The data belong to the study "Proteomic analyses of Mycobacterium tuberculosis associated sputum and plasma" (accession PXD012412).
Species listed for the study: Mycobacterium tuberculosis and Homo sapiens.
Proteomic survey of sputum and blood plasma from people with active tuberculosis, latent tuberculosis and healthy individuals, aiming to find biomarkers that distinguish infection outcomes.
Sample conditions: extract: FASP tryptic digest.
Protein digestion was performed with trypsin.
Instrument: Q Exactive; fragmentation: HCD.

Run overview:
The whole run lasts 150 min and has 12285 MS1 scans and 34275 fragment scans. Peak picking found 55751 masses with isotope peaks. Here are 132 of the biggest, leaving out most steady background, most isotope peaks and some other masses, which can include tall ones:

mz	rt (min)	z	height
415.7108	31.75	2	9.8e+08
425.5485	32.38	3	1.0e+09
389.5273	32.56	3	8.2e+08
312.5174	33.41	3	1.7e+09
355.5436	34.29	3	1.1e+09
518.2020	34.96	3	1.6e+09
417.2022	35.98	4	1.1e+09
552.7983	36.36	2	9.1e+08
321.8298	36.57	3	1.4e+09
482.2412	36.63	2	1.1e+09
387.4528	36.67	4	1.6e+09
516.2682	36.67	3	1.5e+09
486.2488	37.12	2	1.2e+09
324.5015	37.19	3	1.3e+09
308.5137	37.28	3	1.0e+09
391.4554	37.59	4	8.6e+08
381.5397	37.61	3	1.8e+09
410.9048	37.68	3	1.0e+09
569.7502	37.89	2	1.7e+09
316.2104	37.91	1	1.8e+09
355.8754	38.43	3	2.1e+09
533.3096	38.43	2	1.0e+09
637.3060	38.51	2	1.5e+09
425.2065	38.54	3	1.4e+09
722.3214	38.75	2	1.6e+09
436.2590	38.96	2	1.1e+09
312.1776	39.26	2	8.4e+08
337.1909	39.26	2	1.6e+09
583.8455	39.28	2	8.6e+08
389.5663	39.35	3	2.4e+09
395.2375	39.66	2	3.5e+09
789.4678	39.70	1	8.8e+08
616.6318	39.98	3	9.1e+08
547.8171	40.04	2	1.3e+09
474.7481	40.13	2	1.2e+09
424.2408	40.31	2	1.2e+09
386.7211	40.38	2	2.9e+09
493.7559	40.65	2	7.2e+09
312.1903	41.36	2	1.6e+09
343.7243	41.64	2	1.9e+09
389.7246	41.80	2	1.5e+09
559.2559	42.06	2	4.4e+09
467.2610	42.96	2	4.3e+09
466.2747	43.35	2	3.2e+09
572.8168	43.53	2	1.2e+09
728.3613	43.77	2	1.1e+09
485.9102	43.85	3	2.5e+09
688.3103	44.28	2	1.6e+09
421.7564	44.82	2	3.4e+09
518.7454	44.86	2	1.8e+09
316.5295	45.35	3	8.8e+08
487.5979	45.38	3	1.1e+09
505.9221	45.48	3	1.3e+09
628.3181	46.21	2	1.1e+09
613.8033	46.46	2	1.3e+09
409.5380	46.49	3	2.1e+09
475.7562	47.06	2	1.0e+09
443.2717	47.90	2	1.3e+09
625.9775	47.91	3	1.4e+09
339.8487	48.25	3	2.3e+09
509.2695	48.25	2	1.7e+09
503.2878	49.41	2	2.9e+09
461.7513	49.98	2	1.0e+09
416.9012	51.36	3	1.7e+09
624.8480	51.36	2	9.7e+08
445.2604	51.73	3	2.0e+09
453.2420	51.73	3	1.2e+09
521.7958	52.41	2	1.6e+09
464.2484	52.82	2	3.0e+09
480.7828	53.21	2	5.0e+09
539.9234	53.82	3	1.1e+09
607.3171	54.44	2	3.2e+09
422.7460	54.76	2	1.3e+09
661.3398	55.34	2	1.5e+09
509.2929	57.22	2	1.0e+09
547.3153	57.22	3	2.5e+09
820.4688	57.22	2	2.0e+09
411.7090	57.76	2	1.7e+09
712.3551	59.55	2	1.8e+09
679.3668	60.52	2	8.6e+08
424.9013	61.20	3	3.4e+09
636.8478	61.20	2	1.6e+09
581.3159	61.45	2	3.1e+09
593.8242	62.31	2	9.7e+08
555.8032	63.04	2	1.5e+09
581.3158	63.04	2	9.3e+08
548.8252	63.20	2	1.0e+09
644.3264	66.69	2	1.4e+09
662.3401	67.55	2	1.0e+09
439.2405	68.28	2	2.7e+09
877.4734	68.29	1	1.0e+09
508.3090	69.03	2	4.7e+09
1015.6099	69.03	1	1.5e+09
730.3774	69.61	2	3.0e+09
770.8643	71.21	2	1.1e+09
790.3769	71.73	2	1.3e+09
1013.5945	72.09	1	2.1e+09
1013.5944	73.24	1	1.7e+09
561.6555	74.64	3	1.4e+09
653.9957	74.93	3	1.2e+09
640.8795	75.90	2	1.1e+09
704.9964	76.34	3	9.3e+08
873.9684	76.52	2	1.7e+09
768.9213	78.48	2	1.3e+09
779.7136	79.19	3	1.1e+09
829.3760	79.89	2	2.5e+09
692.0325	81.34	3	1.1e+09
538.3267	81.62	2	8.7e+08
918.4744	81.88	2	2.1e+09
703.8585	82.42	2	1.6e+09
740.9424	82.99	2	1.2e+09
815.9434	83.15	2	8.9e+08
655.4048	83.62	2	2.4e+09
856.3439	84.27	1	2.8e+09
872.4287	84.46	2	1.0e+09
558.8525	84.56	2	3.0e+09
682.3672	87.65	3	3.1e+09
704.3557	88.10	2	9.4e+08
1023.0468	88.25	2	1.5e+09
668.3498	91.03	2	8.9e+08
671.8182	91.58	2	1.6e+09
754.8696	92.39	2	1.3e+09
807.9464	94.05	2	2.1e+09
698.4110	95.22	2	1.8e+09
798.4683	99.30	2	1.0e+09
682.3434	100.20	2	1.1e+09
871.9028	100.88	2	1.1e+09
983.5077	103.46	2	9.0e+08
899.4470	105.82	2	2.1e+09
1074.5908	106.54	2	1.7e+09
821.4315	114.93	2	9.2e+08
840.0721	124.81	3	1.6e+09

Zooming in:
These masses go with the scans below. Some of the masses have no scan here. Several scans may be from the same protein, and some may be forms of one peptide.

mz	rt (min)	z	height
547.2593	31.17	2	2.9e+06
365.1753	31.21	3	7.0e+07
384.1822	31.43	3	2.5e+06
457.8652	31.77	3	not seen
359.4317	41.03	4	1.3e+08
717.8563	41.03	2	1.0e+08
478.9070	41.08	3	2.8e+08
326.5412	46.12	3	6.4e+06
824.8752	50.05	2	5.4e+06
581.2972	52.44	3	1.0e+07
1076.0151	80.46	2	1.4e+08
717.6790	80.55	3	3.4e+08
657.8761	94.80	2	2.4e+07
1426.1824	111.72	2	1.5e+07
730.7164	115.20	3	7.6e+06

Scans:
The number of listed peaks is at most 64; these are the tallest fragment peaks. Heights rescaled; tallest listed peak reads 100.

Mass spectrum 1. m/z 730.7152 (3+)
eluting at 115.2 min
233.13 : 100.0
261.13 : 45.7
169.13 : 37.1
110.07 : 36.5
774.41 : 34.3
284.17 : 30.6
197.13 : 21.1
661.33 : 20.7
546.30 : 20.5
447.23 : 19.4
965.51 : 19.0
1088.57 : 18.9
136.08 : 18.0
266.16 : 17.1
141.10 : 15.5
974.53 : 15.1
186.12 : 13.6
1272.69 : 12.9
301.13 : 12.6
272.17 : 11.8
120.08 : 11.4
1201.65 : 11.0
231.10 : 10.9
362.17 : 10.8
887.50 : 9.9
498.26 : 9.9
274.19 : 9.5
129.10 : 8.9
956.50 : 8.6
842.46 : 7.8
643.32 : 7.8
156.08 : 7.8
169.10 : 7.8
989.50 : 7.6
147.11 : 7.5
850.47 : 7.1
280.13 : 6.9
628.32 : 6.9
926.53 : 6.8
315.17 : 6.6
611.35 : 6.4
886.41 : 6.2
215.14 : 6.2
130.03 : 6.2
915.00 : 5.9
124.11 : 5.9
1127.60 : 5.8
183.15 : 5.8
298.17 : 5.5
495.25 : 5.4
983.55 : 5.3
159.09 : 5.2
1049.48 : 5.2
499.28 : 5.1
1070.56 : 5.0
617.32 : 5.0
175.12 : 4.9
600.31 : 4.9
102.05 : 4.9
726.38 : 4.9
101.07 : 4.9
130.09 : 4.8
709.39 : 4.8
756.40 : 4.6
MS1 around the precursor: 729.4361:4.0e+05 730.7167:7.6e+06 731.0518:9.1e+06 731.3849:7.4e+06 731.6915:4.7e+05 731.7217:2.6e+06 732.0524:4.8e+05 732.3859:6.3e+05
Peak identities:
102.05 immonium E
110.07 immonium H
129.10 y1-H2O
130.09 y1-NH3
136.08 immonium Y
147.11 y1
197.13 b2-CH4SO
215.14 internal LT
231.10 internal TE
233.13 a2
261.13 b2
266.16 y2-H2O
284.17 y2
298.17 b3-CH4SO
301.13 internal YH
315.17 internal EK[Carbamidomethyl]
362.17 b3
447.23 y3
495.25 b8++
546.30 y4
643.32 y5-H2O
661.33 y5
709.39 parent-CH4SO+++
756.40 y6-H2O
774.41 y6
850.47 y14++
887.50 y7
915.00 y15++
965.51 y16++
974.53 y8
989.50 b8
1070.56 y9-H2O
1088.57 y9
1201.65 y10
1272.69 y11
Proposed sequence: M[Oxidation]LTELEK[Carbamidomethyl]ALNSIIDVYHK
Probability: 45%
Other contenders: M[Oxidation]LTELE[Carbamidomethyl]KALNSIIDVYHK (confidence 25%); anything else (confidence 30%)
From: Protein S100-A8 (S100A8, P05109), if the peptide is right

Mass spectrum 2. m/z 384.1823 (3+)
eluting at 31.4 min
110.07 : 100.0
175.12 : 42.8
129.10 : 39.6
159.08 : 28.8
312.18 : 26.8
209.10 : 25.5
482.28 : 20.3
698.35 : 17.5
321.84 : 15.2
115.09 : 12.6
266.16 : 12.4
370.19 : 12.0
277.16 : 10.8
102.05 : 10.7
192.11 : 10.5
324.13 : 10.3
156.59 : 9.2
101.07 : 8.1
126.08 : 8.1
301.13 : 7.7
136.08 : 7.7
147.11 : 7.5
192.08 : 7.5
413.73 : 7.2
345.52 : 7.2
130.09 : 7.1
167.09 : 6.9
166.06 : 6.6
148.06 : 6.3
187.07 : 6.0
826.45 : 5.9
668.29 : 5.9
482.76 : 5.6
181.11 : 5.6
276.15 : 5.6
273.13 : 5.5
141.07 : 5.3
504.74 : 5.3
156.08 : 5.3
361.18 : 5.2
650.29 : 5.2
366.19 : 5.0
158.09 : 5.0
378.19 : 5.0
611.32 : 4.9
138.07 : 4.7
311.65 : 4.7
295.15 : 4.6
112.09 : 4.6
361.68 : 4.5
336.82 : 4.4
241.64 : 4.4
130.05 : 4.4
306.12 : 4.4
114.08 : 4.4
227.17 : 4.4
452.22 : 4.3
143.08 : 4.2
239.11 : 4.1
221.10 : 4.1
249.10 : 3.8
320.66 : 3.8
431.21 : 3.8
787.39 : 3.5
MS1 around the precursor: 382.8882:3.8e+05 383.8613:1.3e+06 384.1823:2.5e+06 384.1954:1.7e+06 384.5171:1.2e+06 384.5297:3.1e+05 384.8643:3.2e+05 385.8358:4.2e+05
Peak identities: none made
Proposed sequence: none found

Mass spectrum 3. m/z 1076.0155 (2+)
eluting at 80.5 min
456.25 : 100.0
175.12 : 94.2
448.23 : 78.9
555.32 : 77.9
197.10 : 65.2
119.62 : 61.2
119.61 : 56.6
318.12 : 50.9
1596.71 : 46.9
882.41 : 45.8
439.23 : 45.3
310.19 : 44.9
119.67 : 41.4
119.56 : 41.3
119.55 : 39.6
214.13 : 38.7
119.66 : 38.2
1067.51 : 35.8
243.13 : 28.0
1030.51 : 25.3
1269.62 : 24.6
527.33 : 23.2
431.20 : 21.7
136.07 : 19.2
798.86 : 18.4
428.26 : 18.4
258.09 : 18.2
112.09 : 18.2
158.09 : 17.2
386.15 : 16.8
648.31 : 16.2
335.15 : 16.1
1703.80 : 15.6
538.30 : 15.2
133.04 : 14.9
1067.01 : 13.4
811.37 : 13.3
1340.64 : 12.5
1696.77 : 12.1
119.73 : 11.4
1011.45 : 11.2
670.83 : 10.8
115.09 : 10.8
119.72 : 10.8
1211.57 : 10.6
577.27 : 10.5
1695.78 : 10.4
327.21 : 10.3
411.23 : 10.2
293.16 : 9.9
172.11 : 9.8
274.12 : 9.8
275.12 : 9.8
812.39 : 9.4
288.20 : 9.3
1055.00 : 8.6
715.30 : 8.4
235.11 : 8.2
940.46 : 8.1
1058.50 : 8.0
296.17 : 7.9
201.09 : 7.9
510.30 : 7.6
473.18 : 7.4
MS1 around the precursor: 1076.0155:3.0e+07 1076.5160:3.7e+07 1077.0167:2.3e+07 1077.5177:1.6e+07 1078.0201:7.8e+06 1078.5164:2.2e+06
Peak identities:
112.09 immonium R-NH3
133.04 immonium C(cam)
136.07 immonium Y
158.09 y1-NH3
175.12 y1
197.10 b2-NH3
201.09 internal EA
214.13 b2
235.11 internal AY
243.13 internal LE
258.09 internal PC[Carbamidomethyl]
274.12 internal LC[Carbamidomethyl]
310.19 b3-NH3
318.12 y2-NH3
327.21 b3
335.15 y2
386.15 internal PC[Carbamidomethyl]Q
428.26 a4
431.20 y3-NH3
439.23 b4-NH3
448.23 y3
456.25 b4
473.18 internal PC[Carbamidomethyl]QS
527.33 a5
538.30 b5-NH3
555.32 b5
577.27 y4
648.31 y5
670.83 b12++
715.30 internal PC[Carbamidomethyl]QSLE
798.86 y13++
811.37 y6
882.41 y7
940.46 b8
1011.45 y8
1067.01 parent-H2O++
1067.51 parent-NH3++
1211.57 y10
1269.62 b11
1596.71 y13
1695.78 y14
1696.77 y14 13C
1703.80 b15
Proposed sequence: GRLEVPC[Carbamidomethyl]QSLEAYAELC[Carbamidomethyl]R
Probability: 99%
Other contenders: none found
From: Mucin-5B (MUC5B, Q9HC84)

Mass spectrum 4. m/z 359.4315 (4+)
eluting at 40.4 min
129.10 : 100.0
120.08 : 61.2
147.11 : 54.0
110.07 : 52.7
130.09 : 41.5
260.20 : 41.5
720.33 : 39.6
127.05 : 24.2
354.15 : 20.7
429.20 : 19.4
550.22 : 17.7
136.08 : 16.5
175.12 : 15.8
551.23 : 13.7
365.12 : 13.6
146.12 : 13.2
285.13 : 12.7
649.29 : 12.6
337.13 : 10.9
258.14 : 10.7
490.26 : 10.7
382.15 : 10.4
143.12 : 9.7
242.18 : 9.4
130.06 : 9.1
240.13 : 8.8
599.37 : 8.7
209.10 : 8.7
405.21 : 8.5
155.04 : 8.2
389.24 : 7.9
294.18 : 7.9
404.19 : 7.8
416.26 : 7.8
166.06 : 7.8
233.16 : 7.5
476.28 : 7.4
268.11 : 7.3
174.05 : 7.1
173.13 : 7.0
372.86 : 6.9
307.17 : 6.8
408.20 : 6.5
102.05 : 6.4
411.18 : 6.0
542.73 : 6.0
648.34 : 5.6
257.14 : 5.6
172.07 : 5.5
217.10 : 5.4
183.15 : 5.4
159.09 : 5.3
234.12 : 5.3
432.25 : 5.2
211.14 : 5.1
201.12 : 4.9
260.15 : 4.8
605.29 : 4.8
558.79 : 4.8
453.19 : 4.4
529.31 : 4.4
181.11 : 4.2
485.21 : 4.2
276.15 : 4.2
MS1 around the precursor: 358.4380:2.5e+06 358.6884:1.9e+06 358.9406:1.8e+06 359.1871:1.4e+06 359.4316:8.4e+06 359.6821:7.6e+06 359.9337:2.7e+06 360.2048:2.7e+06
Peak identities:
110.07 immonium H
120.08 immonium F
129.10 y1-H2O
130.09 y1-NH3
136.08 immonium Y
147.11 y1
155.04 b2-NH3
172.07 b2
242.18 y2-H2O
260.20 y2
372.86 y9+++
405.21 y6++
550.22 internal YRDD
558.79 y9++
Proposed sequence: GNFHAVYRDDLK
Probability: 99%
Other contenders: none found
From: Protein S100-A8 (S100A8, P05109)

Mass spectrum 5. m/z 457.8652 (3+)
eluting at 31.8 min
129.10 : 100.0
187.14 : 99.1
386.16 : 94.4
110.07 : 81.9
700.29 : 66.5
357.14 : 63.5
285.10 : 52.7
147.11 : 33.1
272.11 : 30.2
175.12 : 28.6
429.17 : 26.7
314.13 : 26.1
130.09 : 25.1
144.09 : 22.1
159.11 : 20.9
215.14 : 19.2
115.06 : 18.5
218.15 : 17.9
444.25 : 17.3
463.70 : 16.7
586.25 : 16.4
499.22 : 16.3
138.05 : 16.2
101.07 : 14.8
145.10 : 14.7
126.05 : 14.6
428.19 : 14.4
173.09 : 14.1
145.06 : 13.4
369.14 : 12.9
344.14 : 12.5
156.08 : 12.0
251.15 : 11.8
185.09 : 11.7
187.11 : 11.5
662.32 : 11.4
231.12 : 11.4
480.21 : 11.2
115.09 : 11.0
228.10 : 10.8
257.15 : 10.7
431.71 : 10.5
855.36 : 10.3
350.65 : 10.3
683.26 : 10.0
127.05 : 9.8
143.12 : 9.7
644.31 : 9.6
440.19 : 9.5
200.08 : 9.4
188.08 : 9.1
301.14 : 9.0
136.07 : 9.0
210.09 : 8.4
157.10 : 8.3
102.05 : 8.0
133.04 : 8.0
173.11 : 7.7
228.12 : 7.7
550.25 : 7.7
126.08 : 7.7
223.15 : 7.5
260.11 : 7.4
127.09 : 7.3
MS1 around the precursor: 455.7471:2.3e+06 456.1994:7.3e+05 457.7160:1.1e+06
Peak identities:
129.10 y1-H2O
130.09 y1-NH3
133.04 immonium C(cam)
145.06 a2
147.11 y1
218.15 y2
357.14 b4-H2O
428.19 y7++
431.71 y8-CH4SO++
463.70 y8++
480.21 y4
499.22 y9++
586.25 b7-H2O
855.36 y7
Proposed sequence: DGTTAASC[Carbamidomethyl]KDM[Oxidation]AK
Probability: 99%
Other contenders: none found
From: Mucin-5B (MUC5B, Q9HC84)

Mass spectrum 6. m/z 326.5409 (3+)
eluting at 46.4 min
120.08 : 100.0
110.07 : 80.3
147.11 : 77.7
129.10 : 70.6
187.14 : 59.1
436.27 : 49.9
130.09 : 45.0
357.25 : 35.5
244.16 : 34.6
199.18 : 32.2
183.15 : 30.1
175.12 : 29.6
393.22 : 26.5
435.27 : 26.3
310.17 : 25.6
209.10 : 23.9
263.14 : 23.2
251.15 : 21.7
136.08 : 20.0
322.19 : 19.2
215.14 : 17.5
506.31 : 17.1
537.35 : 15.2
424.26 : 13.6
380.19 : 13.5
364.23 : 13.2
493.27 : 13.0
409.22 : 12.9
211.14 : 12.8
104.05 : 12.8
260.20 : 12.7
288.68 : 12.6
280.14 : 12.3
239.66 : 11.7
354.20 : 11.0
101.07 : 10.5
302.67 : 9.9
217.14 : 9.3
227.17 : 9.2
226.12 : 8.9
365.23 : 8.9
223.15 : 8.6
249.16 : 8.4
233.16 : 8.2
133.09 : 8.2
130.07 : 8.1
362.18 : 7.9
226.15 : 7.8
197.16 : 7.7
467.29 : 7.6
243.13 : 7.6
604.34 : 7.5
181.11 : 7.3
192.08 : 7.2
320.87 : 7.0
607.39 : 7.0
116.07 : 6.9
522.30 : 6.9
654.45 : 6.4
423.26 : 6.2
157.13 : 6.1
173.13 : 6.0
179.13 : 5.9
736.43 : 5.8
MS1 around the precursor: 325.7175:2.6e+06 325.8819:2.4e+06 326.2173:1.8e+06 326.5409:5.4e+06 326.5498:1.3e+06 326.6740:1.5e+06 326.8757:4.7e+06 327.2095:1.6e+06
Peak identities:
110.07 immonium H
129.10 y1-H2O
130.09 y1-NH3
147.11 y1
179.13 y3++
226.15 y2-H2O
244.16 y2
302.67 b5-NH3++
320.87 parent-NH3+++
354.20 b3-NH3
357.25 y3
362.18 internal ELH-H2O
364.23 internal LHL
380.19 internal ELH
467.29 b4-NH3
493.27 internal LELH
604.34 b5-NH3
607.39 y5
736.43 y6
Proposed sequence: KLELHLPK
Probability: 99%
Other contenders: none found
From: Kallistatin (SERPINA4, P29622)

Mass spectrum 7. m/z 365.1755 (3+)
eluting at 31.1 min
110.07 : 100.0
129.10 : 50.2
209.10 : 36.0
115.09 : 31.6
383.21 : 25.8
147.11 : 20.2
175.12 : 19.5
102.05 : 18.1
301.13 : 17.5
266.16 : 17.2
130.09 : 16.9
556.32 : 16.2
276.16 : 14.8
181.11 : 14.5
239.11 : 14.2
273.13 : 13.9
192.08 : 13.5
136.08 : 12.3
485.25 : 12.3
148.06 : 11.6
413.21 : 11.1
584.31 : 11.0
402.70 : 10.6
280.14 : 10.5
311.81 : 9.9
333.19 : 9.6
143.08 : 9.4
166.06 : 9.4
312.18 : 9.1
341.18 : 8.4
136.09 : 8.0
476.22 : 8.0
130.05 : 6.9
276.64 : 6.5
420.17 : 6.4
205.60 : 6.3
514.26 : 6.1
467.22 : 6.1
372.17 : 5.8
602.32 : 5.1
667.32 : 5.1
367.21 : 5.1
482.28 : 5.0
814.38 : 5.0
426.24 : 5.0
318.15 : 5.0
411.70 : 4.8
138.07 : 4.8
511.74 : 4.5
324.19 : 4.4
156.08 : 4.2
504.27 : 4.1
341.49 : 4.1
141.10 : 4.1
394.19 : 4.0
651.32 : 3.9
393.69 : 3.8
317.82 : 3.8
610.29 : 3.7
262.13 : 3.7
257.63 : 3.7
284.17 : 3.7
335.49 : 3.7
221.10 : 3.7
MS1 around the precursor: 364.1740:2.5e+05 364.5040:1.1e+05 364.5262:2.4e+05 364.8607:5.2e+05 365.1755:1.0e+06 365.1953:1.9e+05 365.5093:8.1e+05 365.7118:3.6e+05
Peak identities:
102.05 immonium E
110.07 immonium H
115.09 a2
130.05 y1-H2O
136.08 immonium Y
143.08 b2
148.06 y1
257.63 y4++
262.13 b3-H2O
276.16 y2
280.14 b3
317.82 y7+++
341.49 y8+++
367.21 internal THK
413.21 y3
467.22 y7-H2O++
476.22 y7++
504.27 internal HTHK
511.74 y8++
514.26 y4
651.32 y5
814.38 y6
Proposed sequence: AAHYHTHKE
Probability: 99%
Other contenders: none found
From: Protein S100-A12 (S100A12, P80511)

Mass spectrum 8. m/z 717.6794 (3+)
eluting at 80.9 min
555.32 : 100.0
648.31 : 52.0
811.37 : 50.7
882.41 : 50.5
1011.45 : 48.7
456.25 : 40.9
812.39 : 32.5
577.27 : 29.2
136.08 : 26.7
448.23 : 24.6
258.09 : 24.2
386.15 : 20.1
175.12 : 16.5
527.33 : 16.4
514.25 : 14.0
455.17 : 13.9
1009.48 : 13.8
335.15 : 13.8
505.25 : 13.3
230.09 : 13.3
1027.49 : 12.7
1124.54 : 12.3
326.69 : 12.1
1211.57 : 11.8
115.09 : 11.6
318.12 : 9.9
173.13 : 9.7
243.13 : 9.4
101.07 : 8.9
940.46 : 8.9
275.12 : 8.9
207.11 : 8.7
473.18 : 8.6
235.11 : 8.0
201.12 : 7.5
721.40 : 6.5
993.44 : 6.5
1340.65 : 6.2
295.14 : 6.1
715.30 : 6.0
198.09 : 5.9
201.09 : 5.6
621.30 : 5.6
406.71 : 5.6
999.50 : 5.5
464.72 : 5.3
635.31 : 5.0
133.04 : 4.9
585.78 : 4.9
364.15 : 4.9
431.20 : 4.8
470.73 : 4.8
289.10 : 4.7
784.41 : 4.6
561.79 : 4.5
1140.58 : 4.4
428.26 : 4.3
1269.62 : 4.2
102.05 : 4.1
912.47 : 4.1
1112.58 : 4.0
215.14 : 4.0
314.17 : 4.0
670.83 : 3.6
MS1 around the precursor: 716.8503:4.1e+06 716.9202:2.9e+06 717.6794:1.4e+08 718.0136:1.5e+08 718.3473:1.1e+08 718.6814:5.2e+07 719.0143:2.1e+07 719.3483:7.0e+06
Same neutral mass as scan 3, in a different charge state and at about the same time. Shared peaks include scan 3's y2, y3, y4, y5, y6, y7, y8 and y10.
Peak identities:
101.07 immonium Q
102.05 immonium E
133.04 immonium C(cam)
136.08 immonium Y
173.13 internal SL-CO
175.12 y1
201.09 internal EA
201.12 internal SL
207.11 internal AY-CO
215.14 internal LE-CO
230.09 internal PC[Carbamidomethyl]-CO
235.11 internal AY
243.13 internal LE
258.09 internal PC[Carbamidomethyl]
289.10 internal C[Carbamidomethyl]Q
314.17 internal LEA
318.12 y2-NH3
326.69 b6++
335.15 y2
364.15 internal EAY
386.15 internal PC[Carbamidomethyl]Q
406.71 b7++
428.26 a4
431.20 y3-NH3
448.23 y3
456.25 b4
470.73 b8++
473.18 internal PC[Carbamidomethyl]QS
505.25 b9-H2O++
514.25 b9++
527.33 a5
555.32 b5
561.79 b10-H2O++
577.27 y4
635.31 b11++
648.31 y5
670.83 b12++
715.30 internal PC[Carbamidomethyl]QSLE
811.37 y6
882.41 y7
912.47 a8
940.46 b8
993.44 y8-H2O
999.50 a9
1009.48 b9-H2O
1011.45 y8
1027.49 b9
1112.58 a10
1124.54 y9
1140.58 b10
1211.57 y10
1269.62 b11
1340.65 b12
Proposed sequence: GRLEVPC[Carbamidomethyl]QSLEAYAELC[Carbamidomethyl]R
Probability: 99%
Other contenders: none found
From: Mucin-5B (MUC5B, Q9HC84)

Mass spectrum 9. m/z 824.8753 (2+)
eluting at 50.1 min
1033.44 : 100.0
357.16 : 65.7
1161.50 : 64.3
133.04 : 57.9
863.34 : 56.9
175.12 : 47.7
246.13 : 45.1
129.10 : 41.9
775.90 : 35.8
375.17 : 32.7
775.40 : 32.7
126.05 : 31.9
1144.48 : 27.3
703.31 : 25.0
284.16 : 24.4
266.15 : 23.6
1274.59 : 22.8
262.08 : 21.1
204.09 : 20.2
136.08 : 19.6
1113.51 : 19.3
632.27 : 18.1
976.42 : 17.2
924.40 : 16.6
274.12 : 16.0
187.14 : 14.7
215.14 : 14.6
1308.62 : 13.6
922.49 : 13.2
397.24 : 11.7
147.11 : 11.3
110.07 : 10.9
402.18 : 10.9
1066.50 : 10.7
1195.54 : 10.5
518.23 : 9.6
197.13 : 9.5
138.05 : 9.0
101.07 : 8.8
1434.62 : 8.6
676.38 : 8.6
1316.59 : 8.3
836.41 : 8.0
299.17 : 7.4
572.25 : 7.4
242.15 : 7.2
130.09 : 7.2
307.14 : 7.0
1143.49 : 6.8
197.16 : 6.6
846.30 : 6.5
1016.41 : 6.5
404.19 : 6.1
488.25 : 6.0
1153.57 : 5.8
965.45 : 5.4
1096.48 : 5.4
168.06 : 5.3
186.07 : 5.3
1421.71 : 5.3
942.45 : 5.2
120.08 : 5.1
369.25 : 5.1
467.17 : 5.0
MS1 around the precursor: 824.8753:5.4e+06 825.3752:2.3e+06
Peak identities:
101.07 immonium Q
133.04 immonium C(cam)
175.12 y1
187.14 a2
197.13 b2-H2O
215.14 b2
242.15 internal IQ
246.13 internal C[Carbamidomethyl]I-CO
262.08 internal TC[Carbamidomethyl]
274.12 internal C[Carbamidomethyl]I
299.17 internal IQG
357.16 b3-H2O
375.17 b3
402.18 internal C[Carbamidomethyl]IQ
404.19 y3
488.25 b4
518.23 y4
572.25 y10-H2O++
632.27 y5
703.31 y6
863.34 y7
976.42 y8
1016.41 y9-NH3
1033.44 y9
1113.51 b10-H2O
1143.49 y10-H2O
1144.48 y10-NH3
1161.50 y10
1274.59 y11
1434.62 y12
Proposed sequence: ITC[Carbamidomethyl]IQGLC[Carbamidomethyl]ANNNDR
Probability: 99%
Other contenders: none found
From: Transcobalamin-1 (TCN1, P20061)

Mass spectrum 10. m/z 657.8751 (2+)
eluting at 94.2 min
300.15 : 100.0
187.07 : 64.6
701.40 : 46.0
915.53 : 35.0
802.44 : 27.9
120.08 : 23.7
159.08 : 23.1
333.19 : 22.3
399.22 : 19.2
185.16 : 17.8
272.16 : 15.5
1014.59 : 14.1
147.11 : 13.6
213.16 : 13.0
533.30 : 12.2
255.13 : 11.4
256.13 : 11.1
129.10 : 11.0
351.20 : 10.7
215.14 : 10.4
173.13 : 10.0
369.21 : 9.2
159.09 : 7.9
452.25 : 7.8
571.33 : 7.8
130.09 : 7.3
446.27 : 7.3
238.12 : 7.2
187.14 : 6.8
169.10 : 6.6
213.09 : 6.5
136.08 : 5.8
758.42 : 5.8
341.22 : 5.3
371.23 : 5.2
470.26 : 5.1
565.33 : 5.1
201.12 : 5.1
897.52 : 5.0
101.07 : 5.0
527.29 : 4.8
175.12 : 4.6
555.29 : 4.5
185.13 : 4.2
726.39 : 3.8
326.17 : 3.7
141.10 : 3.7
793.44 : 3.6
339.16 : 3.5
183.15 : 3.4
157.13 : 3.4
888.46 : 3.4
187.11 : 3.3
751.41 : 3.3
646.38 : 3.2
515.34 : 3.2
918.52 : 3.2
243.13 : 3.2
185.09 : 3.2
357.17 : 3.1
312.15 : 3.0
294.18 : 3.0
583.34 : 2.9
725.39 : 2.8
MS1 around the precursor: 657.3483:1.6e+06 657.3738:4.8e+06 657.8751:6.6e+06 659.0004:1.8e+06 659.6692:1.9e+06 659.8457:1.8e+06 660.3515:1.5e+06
Peak identities:
129.10 y1-H2O
130.09 y1-NH3
141.10 internal PA-CO
147.11 y1
157.13 internal AL-CO
159.08 a2
159.09 immonium W
169.10 internal PA
173.13 internal SL-CO
185.13 internal AL
185.16 internal LV-CO
187.07 b2
187.14 internal LT-CO
201.12 internal SL
213.16 internal LV
215.14 internal LT
238.12 internal PAS-H2O
256.13 internal PAS
272.16 a3
300.15 b3
333.19 y2
351.20 y6++
357.17 internal TPAS
369.21 internal PASL
371.23 a4
399.22 b4
446.27 y3
533.30 y4
701.40 y6
802.44 y7
897.52 y8-H2O
915.53 y8
1014.59 y9
Proposed sequence: DALVLTPASLWK isolated at M+1
Probability: 90%
Other contenders: none found
From: BPI fold-containing family B member 1 (BPIFB1, Q8TDL5)

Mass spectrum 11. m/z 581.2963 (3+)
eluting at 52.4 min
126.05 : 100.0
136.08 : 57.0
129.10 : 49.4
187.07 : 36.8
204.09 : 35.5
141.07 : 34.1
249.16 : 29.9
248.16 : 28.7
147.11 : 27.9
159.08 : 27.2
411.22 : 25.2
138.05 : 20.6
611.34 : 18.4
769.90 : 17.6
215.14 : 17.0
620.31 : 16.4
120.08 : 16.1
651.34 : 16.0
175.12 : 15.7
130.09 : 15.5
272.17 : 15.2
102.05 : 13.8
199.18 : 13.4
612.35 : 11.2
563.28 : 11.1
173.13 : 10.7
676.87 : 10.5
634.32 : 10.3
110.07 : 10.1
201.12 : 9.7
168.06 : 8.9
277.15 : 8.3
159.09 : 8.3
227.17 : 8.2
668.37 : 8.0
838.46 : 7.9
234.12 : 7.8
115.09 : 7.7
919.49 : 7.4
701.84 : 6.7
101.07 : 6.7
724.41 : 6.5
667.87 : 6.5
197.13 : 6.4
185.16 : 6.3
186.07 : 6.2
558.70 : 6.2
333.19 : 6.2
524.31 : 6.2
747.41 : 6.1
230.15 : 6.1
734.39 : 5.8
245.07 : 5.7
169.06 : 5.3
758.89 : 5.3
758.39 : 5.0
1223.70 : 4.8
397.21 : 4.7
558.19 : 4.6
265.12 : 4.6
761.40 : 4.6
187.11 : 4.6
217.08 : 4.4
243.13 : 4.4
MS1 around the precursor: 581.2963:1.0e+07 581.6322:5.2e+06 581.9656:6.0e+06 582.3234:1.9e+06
Peak identities: none made
Proposed sequence: no confident match

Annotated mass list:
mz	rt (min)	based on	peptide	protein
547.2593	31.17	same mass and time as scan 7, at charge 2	AAHYHTHKE	S100A12
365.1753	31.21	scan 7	AAHYHTHKE	S100A12
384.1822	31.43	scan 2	unlabelled	-
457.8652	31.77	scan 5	DGTTAASC[Carbamidomethyl]KDM[Oxidation]AK	MUC5B
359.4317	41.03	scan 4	GNFHAVYRDDLK	S100A8
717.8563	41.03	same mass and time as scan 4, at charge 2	GNFHAVYRDDLK	S100A8
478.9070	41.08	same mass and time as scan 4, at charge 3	GNFHAVYRDDLK	S100A8
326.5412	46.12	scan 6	KLELHLPK	SERPINA4
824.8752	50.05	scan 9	ITC[Carbamidomethyl]IQGLC[Carbamidomethyl]ANNNDR	TCN1
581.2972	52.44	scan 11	unlabelled	-
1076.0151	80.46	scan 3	GRLEVPC[Carbamidomethyl]QSLEAYAELC[Carbamidomethyl]R	MUC5B
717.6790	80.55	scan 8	GRLEVPC[Carbamidomethyl]QSLEAYAELC[Carbamidomethyl]R	MUC5B
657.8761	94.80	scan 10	DALVLTPASLWK isolated at M+1	BPIFB1
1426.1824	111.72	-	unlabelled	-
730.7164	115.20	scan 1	M[Oxidation]LTELEK[Carbamidomethyl]ALNSIIDVYHK (only a guess)	S100A8, if the peptide is right

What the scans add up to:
- Scans 3, 5 and 8: 2 peptides of Mucin-5B (MUC5B, Q9HC84). These scans cover residues 5236-5248 and 5322-5339 of its 5762 residues.